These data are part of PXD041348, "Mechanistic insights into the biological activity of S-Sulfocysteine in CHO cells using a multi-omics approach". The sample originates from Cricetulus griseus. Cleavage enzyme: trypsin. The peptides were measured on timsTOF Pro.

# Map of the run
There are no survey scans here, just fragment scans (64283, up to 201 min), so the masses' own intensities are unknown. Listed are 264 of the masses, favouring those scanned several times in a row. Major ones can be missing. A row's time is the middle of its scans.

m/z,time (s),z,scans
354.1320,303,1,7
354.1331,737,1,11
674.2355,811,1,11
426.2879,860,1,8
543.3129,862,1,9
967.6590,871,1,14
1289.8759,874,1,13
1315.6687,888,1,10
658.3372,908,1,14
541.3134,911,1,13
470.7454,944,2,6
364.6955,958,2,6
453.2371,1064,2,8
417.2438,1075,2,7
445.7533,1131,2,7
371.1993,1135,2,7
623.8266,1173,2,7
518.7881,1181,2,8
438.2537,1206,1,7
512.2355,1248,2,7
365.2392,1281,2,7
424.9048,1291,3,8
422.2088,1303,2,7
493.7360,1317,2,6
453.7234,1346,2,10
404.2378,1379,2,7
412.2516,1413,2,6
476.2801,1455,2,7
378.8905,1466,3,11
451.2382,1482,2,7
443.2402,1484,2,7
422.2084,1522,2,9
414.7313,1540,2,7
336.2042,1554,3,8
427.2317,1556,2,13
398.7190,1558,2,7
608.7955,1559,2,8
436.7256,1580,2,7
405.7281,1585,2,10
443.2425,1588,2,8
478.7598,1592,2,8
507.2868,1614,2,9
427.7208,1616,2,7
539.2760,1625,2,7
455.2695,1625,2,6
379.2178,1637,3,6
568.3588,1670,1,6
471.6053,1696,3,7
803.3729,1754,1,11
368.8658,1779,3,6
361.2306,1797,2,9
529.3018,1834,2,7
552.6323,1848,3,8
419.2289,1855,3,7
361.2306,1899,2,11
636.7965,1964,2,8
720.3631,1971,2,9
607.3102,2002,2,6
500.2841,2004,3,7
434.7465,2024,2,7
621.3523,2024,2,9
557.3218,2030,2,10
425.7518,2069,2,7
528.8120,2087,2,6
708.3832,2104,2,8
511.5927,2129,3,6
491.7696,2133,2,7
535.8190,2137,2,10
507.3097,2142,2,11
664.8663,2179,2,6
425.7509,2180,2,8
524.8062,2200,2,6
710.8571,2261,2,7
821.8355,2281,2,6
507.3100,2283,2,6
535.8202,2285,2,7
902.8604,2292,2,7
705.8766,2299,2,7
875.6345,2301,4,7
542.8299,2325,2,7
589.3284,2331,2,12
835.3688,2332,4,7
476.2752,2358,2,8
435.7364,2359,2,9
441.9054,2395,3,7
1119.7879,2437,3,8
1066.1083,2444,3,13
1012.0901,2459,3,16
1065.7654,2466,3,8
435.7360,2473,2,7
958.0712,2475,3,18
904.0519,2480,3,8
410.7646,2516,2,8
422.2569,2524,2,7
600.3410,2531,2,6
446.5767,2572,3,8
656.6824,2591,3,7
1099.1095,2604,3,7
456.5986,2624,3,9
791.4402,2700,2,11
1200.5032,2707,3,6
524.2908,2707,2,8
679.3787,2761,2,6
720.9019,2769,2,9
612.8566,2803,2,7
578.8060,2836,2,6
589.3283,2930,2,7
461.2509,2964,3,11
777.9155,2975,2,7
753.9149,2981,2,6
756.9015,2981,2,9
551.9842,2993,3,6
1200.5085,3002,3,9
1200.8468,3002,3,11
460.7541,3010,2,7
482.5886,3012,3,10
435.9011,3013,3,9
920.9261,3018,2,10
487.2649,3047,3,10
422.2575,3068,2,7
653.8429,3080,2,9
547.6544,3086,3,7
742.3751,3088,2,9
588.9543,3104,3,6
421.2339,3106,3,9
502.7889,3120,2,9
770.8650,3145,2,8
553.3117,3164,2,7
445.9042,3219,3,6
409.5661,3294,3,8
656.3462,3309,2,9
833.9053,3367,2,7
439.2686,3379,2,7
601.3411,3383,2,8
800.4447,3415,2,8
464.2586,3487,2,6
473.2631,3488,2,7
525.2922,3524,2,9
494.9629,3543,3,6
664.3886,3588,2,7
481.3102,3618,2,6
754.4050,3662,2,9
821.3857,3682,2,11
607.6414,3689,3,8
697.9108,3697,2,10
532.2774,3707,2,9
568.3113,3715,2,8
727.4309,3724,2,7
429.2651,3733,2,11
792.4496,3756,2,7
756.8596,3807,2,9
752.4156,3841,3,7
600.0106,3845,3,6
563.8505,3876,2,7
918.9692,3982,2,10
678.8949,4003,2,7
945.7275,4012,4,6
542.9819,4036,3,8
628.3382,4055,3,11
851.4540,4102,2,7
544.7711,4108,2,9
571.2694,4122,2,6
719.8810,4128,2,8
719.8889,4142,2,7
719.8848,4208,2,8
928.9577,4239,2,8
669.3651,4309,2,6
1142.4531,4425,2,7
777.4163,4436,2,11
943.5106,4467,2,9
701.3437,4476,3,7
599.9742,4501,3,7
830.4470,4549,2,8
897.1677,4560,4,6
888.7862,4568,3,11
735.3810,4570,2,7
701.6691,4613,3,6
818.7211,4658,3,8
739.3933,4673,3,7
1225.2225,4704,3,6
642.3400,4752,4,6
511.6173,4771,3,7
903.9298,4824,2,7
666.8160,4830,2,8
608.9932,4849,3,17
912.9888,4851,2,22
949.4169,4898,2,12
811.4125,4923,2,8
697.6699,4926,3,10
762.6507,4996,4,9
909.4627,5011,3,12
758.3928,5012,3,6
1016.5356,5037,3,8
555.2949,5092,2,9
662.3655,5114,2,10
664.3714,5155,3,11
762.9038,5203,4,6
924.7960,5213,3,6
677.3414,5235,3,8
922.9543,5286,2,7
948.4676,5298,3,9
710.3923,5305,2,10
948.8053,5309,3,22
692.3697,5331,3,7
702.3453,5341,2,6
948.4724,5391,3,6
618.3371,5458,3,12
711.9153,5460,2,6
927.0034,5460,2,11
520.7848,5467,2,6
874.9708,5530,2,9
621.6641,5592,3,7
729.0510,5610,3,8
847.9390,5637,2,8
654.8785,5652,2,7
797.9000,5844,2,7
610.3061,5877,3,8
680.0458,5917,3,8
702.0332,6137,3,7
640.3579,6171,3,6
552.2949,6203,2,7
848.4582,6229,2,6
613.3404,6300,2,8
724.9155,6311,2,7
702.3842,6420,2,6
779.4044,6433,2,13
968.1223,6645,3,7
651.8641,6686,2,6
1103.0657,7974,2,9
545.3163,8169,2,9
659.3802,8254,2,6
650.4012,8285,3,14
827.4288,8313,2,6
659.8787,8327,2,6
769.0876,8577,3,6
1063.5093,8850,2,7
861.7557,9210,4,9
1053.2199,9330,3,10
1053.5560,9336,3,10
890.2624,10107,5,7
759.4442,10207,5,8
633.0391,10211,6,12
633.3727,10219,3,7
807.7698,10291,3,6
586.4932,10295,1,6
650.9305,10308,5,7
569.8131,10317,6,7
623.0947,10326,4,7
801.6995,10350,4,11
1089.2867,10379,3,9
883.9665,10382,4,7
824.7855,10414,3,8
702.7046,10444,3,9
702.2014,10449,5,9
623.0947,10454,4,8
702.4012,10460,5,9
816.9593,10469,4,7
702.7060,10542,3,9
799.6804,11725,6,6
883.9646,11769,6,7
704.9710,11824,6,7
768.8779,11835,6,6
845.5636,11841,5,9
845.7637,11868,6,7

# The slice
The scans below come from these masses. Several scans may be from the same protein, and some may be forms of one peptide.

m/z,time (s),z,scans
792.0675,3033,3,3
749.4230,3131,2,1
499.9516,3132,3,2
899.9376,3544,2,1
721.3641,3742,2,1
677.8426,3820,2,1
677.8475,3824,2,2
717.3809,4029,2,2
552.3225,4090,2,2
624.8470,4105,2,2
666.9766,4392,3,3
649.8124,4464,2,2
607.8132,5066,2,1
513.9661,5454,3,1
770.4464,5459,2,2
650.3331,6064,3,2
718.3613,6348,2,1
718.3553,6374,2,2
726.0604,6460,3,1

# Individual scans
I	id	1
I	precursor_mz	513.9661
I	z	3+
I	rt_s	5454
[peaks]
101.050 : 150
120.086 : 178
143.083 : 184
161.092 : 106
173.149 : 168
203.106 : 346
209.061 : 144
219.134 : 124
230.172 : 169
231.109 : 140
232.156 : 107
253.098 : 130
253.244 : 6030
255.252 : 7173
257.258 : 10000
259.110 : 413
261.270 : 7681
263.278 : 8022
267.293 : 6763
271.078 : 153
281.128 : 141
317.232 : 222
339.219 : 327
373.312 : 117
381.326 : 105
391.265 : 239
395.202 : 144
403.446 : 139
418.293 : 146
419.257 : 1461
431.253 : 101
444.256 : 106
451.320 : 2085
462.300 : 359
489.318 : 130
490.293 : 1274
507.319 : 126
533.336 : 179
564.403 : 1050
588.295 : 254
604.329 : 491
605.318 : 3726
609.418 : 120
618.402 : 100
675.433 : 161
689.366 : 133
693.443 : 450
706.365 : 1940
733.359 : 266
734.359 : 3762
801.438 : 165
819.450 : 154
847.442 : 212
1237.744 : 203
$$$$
Proposed peptides:
1. (tmtpro)-NADEIELK(tmtpro) | 99%
Labelled peaks:
a(1)	391.27
b(1)	419.26
y(1)	451.32
a(2)	462.30
b(2)	490.29
y(2)	564.40
b(3)-NH3	588.30
b(3)	605.32
y(3)-H2O	675.43
y(3)	693.44
a(4)	706.37
b(4)	734.36
a(5)	819.45
b(5)	847.44

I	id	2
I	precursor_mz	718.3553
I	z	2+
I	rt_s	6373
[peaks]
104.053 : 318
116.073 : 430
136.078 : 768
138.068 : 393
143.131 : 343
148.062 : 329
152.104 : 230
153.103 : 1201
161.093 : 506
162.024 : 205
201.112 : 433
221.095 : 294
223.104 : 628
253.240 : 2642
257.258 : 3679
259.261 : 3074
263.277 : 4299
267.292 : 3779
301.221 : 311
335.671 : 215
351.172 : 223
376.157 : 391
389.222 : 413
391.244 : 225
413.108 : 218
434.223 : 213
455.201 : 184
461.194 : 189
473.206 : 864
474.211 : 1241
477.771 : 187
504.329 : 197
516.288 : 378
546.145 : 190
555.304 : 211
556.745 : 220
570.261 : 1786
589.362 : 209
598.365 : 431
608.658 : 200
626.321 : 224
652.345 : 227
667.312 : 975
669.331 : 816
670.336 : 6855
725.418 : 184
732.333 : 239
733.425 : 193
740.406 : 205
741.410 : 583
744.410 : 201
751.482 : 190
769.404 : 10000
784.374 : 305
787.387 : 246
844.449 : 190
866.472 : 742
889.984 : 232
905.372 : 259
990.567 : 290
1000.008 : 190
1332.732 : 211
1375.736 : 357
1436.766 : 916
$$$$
Proposed peptides:
1. (tmtpro)-SYDVPPPPME | 99%
Labelled peaks:
Imm-M	104.05
Imm-Y	136.08
y(1)	148.06
y(3)	376.16
y(4)-H2O	455.20
y(4)	473.21
b(2)	555.30
y(5)	570.26
y(6)	667.31
b(3)	670.34
a(4)	741.41
b(4)	769.40
b(5)	866.47

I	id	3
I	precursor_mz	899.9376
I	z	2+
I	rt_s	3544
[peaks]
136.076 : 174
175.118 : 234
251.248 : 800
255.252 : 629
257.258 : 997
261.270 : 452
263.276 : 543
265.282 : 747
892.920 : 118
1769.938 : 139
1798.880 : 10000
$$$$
Proposed peptides:
1. (tmtpro)-EGESPPASAYETTR | 60%
2. another sequence or form | 40%
Labelled peaks:
Imm-Y	136.08
y(1)	175.12
p	1798.88

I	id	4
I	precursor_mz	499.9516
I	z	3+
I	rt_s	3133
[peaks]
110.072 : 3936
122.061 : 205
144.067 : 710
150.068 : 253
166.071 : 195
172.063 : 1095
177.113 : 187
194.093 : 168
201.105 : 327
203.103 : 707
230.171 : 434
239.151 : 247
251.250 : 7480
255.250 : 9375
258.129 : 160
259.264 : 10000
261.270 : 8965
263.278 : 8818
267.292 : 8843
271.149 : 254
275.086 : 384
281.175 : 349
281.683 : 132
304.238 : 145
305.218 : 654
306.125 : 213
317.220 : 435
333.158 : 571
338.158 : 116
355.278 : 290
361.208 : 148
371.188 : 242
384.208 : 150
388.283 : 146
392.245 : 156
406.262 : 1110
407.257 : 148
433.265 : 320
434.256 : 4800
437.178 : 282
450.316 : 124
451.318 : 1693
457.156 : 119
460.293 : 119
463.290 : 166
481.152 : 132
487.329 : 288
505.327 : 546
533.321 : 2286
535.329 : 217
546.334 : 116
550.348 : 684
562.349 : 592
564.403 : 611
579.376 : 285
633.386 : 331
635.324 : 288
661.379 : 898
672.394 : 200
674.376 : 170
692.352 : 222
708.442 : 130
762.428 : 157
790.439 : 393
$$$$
Proposed peptides:
1. (tmtpro)-EVQEEQK(tmtpro) | 95%
Labelled peaks:
y(2)-NH3²⁺	281.68
a(1)	406.26
b(1)	434.26
y(1)	451.32
a(2)	505.33
b(2)	533.32
y(2)-NH3	562.35
y(2)	579.38
a(3)	633.39
b(3)	661.38

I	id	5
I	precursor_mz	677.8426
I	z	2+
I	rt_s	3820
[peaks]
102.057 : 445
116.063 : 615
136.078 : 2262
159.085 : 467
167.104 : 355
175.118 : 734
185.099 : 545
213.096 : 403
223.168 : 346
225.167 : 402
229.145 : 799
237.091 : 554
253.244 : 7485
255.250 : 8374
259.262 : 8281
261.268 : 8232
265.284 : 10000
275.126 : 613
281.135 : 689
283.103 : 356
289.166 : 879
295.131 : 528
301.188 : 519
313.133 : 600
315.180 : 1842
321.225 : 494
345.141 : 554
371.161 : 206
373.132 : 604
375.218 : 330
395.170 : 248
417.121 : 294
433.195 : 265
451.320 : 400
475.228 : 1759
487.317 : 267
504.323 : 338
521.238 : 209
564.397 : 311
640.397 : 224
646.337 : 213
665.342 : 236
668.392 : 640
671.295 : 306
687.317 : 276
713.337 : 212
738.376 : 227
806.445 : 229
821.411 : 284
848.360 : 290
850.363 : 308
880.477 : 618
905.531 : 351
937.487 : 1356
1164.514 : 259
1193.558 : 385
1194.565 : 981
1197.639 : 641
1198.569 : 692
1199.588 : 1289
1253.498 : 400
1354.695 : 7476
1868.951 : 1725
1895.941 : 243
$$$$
Proposed peptides:
1. (tmtpro)-SLYPDGEGGR | 60%
2. another sequence or form | 40%
Labelled peaks:
Imm-Y	136.08
y(1)	175.12
y(3)	289.17
y(5)	475.23
b(2)-H2O	487.32
a(3)	640.40
b(3)	668.39
y(7)	687.32
y(8)	850.36
b(5)	880.48
b(6)	937.49
p	1354.70

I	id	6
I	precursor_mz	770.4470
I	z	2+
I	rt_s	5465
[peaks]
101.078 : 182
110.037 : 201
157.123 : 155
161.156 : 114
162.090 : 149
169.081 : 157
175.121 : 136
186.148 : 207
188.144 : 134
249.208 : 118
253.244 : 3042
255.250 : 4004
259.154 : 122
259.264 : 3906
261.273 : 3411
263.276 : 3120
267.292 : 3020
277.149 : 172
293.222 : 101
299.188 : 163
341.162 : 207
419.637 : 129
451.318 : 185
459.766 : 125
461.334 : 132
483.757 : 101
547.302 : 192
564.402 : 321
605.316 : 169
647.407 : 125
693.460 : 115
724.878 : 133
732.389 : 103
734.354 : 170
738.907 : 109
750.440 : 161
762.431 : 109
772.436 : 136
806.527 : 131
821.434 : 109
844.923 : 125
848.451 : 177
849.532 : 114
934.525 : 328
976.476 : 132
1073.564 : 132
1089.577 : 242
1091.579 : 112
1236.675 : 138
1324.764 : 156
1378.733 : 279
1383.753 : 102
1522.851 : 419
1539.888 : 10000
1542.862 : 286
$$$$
The same neutral mass as scan 1, at another charge and at about the same time. The peaks in common include that scan's b(3), b(4), y(1) and y(2).
Proposed peptides:
1. (tmtpro)-NADEIELK(tmtpro) | 90%
Labelled peaks:
y(1)	451.32
y(2)	564.40
b(3)	605.32
y(3)	693.46
b(4)	734.35
y(4)	806.53
b(6)	976.48
b(7)	1089.58
p	1539.89

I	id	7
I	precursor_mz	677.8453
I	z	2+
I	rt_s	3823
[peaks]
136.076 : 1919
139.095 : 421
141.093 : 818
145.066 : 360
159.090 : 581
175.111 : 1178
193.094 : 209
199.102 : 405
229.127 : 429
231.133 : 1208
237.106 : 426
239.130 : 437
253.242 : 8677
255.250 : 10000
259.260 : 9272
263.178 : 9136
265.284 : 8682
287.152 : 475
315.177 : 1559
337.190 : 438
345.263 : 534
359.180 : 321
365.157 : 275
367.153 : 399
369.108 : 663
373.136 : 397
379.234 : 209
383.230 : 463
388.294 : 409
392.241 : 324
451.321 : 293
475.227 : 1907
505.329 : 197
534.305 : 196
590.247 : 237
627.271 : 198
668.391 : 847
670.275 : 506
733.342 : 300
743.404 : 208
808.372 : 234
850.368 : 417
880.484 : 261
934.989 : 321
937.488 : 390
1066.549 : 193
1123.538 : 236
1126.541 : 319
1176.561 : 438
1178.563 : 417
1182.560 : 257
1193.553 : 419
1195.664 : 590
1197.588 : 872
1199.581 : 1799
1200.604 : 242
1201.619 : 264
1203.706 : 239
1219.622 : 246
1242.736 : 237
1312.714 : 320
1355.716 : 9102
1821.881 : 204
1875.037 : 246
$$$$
Proposed peptides:
1. (tmtpro)-SLYPDGEGGR | 90%
Labelled peaks:
Imm-Y	136.08
b(1)	392.24
y(5)	475.23
b(2)	505.33
y(6)	590.25
b(3)	668.39
y(7)-NH3	670.28
y(8)	850.37
b(5)	880.48
b(6)	937.49
b(7)	1066.55
b(8)	1123.54

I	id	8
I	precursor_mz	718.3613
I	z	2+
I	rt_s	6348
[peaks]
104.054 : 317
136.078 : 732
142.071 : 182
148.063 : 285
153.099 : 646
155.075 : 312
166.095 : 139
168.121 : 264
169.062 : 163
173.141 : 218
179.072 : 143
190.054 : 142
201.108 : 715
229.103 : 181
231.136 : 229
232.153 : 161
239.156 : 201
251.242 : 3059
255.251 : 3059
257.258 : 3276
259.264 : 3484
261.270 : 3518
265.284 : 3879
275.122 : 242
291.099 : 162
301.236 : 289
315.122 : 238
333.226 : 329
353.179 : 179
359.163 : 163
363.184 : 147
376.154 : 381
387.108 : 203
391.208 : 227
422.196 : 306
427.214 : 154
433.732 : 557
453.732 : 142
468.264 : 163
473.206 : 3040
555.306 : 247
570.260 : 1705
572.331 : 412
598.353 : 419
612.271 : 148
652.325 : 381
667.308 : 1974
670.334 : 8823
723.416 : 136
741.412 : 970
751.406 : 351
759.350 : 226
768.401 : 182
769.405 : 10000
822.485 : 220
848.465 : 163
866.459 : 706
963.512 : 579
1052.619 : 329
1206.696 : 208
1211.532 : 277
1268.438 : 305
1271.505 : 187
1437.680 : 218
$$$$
The same precursor as scan 2 and at about the same time. The peaks in common include that scan's b(3), b(4), b(5), y(1), y(3), y(4), y(5) and y(6).
Proposed peptides:
1. (tmtpro)-SYDVPPPPME | 99%
Labelled peaks:
Imm-M	104.05
Imm-Y	136.08
y(1)	148.06
y(3)	376.15
y(4)	473.21
b(2)	555.31
y(5)	570.26
b(3)-H2O	652.33
y(6)	667.31
b(3)	670.33
a(4)	741.41
b(4)	769.41
b(5)	866.46
b(6)	963.51

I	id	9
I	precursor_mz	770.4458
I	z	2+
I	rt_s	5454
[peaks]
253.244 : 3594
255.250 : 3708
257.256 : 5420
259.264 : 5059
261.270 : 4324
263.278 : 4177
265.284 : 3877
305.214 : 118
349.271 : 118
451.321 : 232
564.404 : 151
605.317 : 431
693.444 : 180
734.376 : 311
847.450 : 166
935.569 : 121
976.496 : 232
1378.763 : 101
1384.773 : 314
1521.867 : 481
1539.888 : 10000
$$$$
Same neutral mass as scan 1, at another charge and at about the same time. The peaks in common include scan 1's b(3), b(4), b(5), y(1), y(2) and y(3).
Proposed peptides:
1. (tmtpro)-NADEIELK(tmtpro) | 90%
Labelled peaks:
cleaved tag	305.21
y(1)	451.32
y(2)	564.40
b(3)	605.32
y(3)	693.44
b(4)	734.38
b(5)	847.45
y(5)	935.57
b(6)	976.50
p	1539.89

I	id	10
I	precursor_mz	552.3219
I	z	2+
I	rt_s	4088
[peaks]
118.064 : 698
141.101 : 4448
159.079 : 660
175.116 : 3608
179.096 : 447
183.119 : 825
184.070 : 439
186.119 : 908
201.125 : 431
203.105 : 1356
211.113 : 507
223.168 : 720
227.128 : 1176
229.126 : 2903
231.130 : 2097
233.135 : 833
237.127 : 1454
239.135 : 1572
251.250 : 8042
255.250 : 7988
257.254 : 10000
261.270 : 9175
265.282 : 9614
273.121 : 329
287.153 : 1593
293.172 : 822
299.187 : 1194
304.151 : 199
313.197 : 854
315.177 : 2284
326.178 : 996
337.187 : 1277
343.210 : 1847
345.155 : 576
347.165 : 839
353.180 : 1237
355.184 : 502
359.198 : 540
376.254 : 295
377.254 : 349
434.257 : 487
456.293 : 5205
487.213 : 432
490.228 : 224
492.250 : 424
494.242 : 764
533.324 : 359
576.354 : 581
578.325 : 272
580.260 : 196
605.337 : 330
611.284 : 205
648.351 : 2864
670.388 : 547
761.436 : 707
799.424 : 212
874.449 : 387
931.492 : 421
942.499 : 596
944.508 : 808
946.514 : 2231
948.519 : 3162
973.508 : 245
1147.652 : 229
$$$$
Proposed peptides:
1. (tmtpro)-EVDIPAR | 90%
Labelled peaks:
y(1)	175.12
y(3)	343.21
b(1)	434.26
y(4)	456.29
b(2)	533.32
b(3)	648.35
y(6)	670.39
b(4)	761.44

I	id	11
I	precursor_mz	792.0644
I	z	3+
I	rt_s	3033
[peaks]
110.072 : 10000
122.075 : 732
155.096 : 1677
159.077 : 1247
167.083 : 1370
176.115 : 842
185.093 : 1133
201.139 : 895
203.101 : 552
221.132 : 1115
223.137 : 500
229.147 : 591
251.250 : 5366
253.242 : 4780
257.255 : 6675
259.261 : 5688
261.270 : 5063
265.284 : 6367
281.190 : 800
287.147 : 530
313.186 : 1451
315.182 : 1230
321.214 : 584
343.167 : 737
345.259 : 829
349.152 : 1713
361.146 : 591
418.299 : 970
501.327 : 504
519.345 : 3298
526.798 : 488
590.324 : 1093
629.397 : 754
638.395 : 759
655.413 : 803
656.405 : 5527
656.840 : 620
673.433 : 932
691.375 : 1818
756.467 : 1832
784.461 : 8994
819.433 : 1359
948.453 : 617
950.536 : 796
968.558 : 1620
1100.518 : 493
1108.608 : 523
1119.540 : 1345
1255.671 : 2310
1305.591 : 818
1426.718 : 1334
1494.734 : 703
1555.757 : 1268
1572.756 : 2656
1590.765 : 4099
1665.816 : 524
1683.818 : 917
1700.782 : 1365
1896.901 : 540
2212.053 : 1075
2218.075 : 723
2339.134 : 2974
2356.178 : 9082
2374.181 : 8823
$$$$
Proposed peptides:
1. (tmtpro)-ITHQPSTGEGNEQTTTVGGR | 99%
Labelled peaks:
Imm-H	110.07
int. TG	159.08
int. PS-H2O	167.08
int. PS	185.09
int. TT	203.10
b(1)	418.30
b(2)-H2O	501.33
b(2)	519.35
b(7)-NH3²⁺	526.80
y(6)	590.32
b(3)-H2O	638.40
b(3)	656.41
b(10)²⁺	656.84
y(7)	691.38
a(4)	756.47
b(4)	784.46
y(8)	819.43
b(6)-H2O	950.54
b(6)	968.56
b(8)-H2O	1108.61
y(11)	1119.54
b(9)	1255.67
y(13)	1305.59
b(11)	1426.72
b(12)	1555.76
y(16)-H2O	1572.76
y(16)	1590.77
b(13)-H2O	1665.82
b(13)	1683.82
y(17)-H2O	1700.78
p	2374.18

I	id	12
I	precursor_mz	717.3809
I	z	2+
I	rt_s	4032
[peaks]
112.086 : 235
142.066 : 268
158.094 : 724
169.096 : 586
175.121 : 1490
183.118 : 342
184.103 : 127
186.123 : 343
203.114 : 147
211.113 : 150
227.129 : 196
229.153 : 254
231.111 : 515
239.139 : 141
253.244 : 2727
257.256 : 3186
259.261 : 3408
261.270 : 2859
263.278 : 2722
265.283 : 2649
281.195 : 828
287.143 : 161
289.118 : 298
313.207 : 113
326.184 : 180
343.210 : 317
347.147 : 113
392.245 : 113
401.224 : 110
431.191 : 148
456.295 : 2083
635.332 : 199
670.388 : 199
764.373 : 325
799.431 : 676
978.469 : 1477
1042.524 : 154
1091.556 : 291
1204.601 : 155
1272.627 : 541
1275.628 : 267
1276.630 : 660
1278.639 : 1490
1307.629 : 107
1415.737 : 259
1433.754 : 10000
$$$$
Against scan 10, the neutral mass is about 330.12 Da heavier. The peaks in common include that scan's y(1), y(3), y(4) and y(6). Shifted by that mass: that scan's b(1) to 764.37 (b(4) here), b(3) to 978.47 (b(6) here), b(4) to 1091.56 (b(7) here).
Proposed peptides:
1. (tmtpro)-SQDEVDIPAR | 99%
Labelled peaks:
Imm-R-NH3	112.09
y(1)-NH3	158.09
y(1)	175.12
y(3)-NH3	326.18
y(3)	343.21
b(1)	392.25
y(4)	456.30
b(3)	635.33
y(6)	670.39
b(4)	764.37
y(7)	799.43
b(6)	978.47
y(9)	1042.52
b(7)	1091.56
p	1433.75

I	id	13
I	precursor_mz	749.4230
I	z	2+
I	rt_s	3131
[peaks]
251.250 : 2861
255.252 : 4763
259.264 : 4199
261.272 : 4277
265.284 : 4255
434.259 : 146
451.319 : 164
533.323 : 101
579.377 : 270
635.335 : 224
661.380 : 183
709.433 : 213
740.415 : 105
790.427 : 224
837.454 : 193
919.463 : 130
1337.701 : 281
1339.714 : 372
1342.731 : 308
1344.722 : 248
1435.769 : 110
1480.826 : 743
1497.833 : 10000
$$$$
The same neutral mass as scan 4, at another charge and at about the same time. Recurring here: scan 4's b(1), b(2), b(3), y(1) and y(2).
Proposed peptides:
1. (tmtpro)-EVQEEQK(tmtpro) | 90%
Labelled peaks:
b(1)	434.26
y(1)	451.32
b(2)	533.32
y(2)	579.38
b(3)	661.38
p-H2O²⁺	740.42
b(4)	790.43
y(4)	837.45
b(5)	919.46
p	1497.83

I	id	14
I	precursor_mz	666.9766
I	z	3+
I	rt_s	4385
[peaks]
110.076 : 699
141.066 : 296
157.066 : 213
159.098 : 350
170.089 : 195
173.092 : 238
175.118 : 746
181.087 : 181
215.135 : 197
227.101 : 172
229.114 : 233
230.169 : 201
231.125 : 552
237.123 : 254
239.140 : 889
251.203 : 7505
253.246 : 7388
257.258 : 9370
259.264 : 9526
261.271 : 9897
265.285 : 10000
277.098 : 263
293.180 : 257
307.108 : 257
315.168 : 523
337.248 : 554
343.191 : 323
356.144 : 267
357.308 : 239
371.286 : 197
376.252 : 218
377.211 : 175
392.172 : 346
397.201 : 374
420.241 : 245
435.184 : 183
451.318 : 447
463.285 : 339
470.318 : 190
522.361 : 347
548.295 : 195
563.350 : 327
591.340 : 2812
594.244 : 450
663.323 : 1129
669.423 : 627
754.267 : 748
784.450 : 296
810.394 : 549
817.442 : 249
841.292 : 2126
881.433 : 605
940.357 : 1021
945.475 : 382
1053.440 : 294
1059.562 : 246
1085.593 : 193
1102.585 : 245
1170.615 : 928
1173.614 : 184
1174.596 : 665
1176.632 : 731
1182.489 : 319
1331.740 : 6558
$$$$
Proposed peptides:
1. (tmtpro)-TGQPEELVSC(cam)SDC(cam)GR | 90%
Labelled peaks:
y(1)	175.12
y(3)	392.17
b(2)	463.29
a(3)	563.35
b(3)	591.34
y(6)	754.27
b(5)	817.44
y(7)	841.29
y(8)	940.36
y(9)	1053.44
b(7)	1059.56
y(10)	1182.49

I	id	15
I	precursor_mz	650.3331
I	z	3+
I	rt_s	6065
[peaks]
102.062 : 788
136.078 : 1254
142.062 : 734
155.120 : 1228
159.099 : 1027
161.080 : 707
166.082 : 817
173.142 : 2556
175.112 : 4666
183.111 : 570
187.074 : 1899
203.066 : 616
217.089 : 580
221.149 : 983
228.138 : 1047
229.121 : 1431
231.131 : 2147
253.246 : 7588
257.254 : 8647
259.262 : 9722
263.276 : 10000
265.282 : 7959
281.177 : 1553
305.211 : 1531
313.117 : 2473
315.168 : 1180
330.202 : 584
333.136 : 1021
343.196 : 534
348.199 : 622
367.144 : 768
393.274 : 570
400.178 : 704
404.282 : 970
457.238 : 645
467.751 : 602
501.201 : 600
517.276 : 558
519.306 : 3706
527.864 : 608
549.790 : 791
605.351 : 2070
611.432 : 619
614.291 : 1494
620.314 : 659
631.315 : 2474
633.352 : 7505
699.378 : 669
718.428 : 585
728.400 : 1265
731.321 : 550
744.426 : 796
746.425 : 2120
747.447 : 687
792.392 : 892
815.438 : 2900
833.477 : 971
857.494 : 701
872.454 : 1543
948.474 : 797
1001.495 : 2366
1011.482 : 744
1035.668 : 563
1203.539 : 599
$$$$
Proposed peptides:
1. (tmtpro)-VDNLSDEGALNINDR | 99%
Labelled peaks:
cleaved tag	305.21
int. NLS	315.17
b(1)	404.28
y(4)	517.28
b(2)	519.31
a(3)	605.35
y(5)-NH3	614.29
y(5)	631.32
b(3)	633.35
b(4)	746.43
y(7)	815.44
b(5)	833.48
y(8)	872.45
y(9)	1001.50
y(11)	1203.54

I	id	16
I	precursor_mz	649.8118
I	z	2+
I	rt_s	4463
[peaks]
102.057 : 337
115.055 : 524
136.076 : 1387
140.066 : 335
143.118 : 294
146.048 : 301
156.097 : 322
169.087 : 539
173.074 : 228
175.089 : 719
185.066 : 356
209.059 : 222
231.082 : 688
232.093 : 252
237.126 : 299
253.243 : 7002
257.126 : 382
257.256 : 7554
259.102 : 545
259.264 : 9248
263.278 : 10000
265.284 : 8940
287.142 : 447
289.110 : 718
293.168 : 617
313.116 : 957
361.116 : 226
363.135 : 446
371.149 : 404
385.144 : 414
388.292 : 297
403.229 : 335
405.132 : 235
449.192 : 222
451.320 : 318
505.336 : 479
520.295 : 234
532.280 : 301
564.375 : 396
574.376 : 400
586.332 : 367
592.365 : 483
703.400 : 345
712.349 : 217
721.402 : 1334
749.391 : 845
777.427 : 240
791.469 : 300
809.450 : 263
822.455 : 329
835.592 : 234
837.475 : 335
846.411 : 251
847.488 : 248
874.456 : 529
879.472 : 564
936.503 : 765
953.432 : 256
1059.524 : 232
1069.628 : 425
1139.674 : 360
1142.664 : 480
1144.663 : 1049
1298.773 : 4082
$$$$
Proposed peptides:
1. (tmtpro)-LSSETGGMGSS(-h2o) | 20%
2. (tmtpro)-LSSETGGMGS(-h2o)S | 20%
3. another sequence or form | 60%
Too few site-determining ions to place the modification firmly.
Labelled peaks, assuming the first:
y(3)	232.09
y(4)	363.14
b(2)	505.34
a(3)	564.38
b(3)	592.37
b(4)-H2O	703.40
b(4)	721.40
b(5)	822.46
b(6)	879.47
b(7)	936.50

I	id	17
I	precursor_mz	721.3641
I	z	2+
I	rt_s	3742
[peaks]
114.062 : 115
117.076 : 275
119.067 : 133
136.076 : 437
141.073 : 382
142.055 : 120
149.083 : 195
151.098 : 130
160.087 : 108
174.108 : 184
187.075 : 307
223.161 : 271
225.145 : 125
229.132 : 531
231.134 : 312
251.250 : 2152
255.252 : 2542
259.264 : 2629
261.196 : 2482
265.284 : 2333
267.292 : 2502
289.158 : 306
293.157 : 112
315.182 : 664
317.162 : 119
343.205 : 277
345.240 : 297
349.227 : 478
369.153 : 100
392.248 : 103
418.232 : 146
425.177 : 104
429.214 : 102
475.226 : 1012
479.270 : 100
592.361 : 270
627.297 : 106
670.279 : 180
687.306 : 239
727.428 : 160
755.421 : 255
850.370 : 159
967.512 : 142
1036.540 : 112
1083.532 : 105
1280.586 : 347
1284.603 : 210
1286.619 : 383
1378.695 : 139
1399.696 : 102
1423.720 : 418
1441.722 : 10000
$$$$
Compared with scan 7, the neutral mass is about 87.04 Da heavier. The peaks in common include that scan's b(1), y(5) and y(8). Moved by the same mass: scan 7's b(2) to 592.36 (b(3) here), b(3) to 755.42 (b(4) here), b(5) to 967.51 (b(6) here).
Proposed peptides:
1. (tmtpro)-SSLYPDGEGGR | 80%
2. another sequence or form | 20%
Labelled peaks:
Imm-Y	136.08
y(3)	289.16
b(1)	392.25
y(5)	475.23
b(2)	479.27
b(3)	592.36
y(7)-NH3	670.28
y(7)	687.31
a(4)	727.43
b(4)	755.42
y(8)	850.37
b(6)	967.51
p	1441.72

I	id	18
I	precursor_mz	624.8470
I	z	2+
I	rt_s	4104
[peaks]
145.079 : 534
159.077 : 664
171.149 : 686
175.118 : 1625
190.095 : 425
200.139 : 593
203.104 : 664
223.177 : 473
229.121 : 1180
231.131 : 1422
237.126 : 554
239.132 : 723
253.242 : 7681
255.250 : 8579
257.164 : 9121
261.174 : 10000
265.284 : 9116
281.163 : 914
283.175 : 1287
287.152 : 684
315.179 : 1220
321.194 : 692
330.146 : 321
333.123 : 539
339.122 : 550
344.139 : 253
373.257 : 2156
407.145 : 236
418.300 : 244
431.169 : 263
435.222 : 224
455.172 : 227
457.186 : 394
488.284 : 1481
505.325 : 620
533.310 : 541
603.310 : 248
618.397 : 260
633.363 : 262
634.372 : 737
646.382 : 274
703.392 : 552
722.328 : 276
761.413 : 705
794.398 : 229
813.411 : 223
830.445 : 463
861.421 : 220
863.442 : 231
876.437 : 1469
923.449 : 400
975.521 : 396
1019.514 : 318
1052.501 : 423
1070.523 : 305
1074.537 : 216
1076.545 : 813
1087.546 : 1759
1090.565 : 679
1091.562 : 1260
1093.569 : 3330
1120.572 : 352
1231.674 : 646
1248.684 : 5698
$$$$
Proposed peptides:
1. (tmtpro)-NNIDDVVR | 99%
Labelled peaks:
y(1)	175.12
y(2)-NH3	257.16
y(3)	373.26
y(4)	488.28
b(2)	533.31
y(5)	603.31
a(3)	618.40
b(3)	646.38
b(4)	761.41
y(7)-NH3	813.41
y(7)	830.45
b(5)	876.44
b(6)	975.52
p	1248.68

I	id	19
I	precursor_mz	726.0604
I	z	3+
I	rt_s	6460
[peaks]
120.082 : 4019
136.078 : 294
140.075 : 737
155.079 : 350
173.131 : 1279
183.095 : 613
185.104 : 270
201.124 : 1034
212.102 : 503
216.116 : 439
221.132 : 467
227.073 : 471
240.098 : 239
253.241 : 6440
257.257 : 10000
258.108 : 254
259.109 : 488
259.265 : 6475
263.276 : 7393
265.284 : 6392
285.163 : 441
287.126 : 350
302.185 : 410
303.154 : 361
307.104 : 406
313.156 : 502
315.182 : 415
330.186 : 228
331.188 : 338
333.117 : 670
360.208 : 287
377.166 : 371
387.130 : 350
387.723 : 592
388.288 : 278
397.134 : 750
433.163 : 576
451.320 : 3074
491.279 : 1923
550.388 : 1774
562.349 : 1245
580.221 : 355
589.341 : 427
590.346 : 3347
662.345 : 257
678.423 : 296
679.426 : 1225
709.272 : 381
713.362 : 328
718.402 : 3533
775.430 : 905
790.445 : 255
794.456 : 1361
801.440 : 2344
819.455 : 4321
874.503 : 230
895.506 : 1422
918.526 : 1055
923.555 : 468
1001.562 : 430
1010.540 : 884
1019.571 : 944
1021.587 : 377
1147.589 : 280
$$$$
Proposed peptides:
1. (tmtpro)-GEVQTVTFDTDEVK(tmtpro) | 99%
Labelled peaks:
Imm-F	120.08
y(1)	451.32
b(2)	491.28
y(2)	550.39
a(3)	562.35
b(3)	590.35
y(3)	679.43
b(4)	718.40
y(4)	794.46
b(5)-H2O	801.44
b(5)	819.46
y(5)	895.51
b(6)	918.53
b(7)-H2O	1001.56
y(6)	1010.54
b(7)	1019.57

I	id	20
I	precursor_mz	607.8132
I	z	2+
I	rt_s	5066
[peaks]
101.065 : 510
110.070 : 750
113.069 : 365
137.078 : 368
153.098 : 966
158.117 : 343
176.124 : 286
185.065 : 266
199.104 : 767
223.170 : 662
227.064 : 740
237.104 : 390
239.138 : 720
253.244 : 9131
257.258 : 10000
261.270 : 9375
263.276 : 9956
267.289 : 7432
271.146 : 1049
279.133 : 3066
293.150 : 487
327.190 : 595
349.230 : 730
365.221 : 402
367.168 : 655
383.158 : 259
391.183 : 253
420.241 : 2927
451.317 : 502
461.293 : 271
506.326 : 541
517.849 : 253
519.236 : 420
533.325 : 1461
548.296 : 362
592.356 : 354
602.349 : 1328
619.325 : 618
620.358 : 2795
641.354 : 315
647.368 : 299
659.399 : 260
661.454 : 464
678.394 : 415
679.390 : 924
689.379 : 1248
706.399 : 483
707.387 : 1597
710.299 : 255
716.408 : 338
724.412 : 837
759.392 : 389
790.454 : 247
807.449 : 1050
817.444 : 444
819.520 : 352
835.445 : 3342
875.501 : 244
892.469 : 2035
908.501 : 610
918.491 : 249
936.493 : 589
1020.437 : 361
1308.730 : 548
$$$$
Proposed peptides:
1. (tmtpro)-DLSSQTPY | 99%
Labelled peaks:
y(2)	279.13
b(1)	420.24
b(2)	533.33
a(3)	592.36
b(3)-H2O	602.35
b(3)	620.36
a(4)	679.39
b(4)-H2O	689.38
b(4)	707.39
a(5)	807.45
b(5)	835.45
a(6)	908.50
b(6)-H2O	918.49
b(6)	936.49

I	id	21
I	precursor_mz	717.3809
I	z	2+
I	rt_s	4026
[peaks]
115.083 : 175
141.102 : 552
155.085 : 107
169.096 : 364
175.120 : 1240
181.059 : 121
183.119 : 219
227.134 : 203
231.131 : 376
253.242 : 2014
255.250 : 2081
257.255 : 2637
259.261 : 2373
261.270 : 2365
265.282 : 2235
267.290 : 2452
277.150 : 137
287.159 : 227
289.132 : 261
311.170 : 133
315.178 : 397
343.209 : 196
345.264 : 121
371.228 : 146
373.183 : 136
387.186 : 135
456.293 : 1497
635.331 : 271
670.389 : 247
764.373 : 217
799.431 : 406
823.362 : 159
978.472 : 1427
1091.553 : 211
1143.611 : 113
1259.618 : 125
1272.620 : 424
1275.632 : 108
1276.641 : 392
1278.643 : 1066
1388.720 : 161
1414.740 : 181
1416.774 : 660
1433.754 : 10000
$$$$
Same precursor as scan 12 and at about the same time. Recurring here: that scan's b(4), b(6), b(7), y(1), y(3), y(4), y(6) and y(7).
Proposed peptides:
1. (tmtpro)-SQDEVDIPAR | 90%
Labelled peaks:
y(1)	175.12
y(3)	343.21
y(4)	456.29
b(3)	635.33
y(6)	670.39
b(4)	764.37
y(7)	799.43
b(6)	978.47
b(7)	1091.55
p	1433.75

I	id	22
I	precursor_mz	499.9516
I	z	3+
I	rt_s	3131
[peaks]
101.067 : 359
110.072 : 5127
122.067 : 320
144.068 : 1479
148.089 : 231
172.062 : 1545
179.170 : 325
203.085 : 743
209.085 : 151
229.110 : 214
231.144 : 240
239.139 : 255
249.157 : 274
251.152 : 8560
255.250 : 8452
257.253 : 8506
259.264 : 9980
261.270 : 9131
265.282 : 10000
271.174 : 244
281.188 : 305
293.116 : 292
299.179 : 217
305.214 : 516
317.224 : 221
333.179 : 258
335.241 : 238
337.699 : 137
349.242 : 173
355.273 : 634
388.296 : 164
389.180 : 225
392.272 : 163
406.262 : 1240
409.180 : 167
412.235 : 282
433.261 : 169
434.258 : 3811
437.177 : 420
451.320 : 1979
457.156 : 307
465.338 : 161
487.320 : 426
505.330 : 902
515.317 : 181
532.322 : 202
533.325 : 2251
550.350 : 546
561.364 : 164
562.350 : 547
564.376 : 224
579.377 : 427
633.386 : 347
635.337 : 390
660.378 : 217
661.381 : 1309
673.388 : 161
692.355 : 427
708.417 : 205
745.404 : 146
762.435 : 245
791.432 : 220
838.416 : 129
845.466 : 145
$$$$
Same precursor as scan 4 and at about the same time. The peaks in common include that scan's b(1), b(2), b(3), y(1) and y(2).
Proposed peptides:
1. (tmtpro)-EVQEEQK(tmtpro) | 90%
Labelled peaks:
cleaved tag	305.21
a(1)	406.26
b(1)	434.26
y(1)	451.32
a(2)	505.33
b(2)-H2O	515.32
b(2)	533.33
y(2)-H2O	561.36
y(2)-NH3	562.35
y(2)	579.38
a(3)	633.39
b(3)	661.38
y(3)	708.42

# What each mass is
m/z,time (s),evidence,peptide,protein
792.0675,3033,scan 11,(tmtpro)-ITHQPSTGEGNEQTTTVGGR,Col12a1
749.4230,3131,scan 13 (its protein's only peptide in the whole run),(tmtpro)-EVQEEQK(tmtpro),Nqo1 (rests on one peptide)
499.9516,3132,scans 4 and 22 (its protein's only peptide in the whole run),(tmtpro)-EVQEEQK(tmtpro),Nqo1 (rests on one peptide)
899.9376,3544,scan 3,(tmtpro)-EGESPPASAYETTR (uncertain),"Col12a1, if the peptide is right"
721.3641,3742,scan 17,(tmtpro)-SSLYPDGEGGR (uncertain),"Col12a1, if the peptide is right"
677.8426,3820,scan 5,(tmtpro)-SLYPDGEGGR (uncertain),"Col12a1, if the peptide is right"
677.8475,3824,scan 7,(tmtpro)-SLYPDGEGGR,Col12a1
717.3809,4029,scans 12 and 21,(tmtpro)-SQDEVDIPAR,Col12a1
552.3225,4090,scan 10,(tmtpro)-EVDIPAR,Col12a1
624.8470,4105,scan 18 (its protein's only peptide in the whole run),(tmtpro)-NNIDDVVR,Pten (rests on one peptide)
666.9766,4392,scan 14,(tmtpro)-TGQPEELVSC(cam)SDC(cam)GR,Dpf2
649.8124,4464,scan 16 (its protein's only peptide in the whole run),(tmtpro)-LSSETGGMGSS(-h2o) (only a guess),"Poly(RC)-binding protein 2 (G3HV39), if the peptide is right (rests on one peptide)"
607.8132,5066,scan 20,(tmtpro)-DLSSQTPY,Col12a1
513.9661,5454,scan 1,(tmtpro)-NADEIELK(tmtpro),Col12a1
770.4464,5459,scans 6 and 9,(tmtpro)-NADEIELK(tmtpro),Col12a1
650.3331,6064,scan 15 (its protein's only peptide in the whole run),(tmtpro)-VDNLSDEGALNINDR,Sec24a (rests on one peptide)
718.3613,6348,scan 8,(tmtpro)-SYDVPPPPME,Pgam1
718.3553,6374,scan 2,(tmtpro)-SYDVPPPPME,Pgam1
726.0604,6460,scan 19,(tmtpro)-GEVQTVTFDTDEVK(tmtpro),Col12a1

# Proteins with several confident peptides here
- Scans 1, 6, 7, 9, 10, 11, 12, 19, 20 and 21: 7 peptides of Collagen alpha-1(XII) chain (Col12a1, A0A8C2LE90). These scans cover residues 253-262, 1337-1344, 1623-1630, 1787-1806, 1827-1836 and 2630-2643 of its 3065 residues. Scans 3, 5 and 17 may belong here too.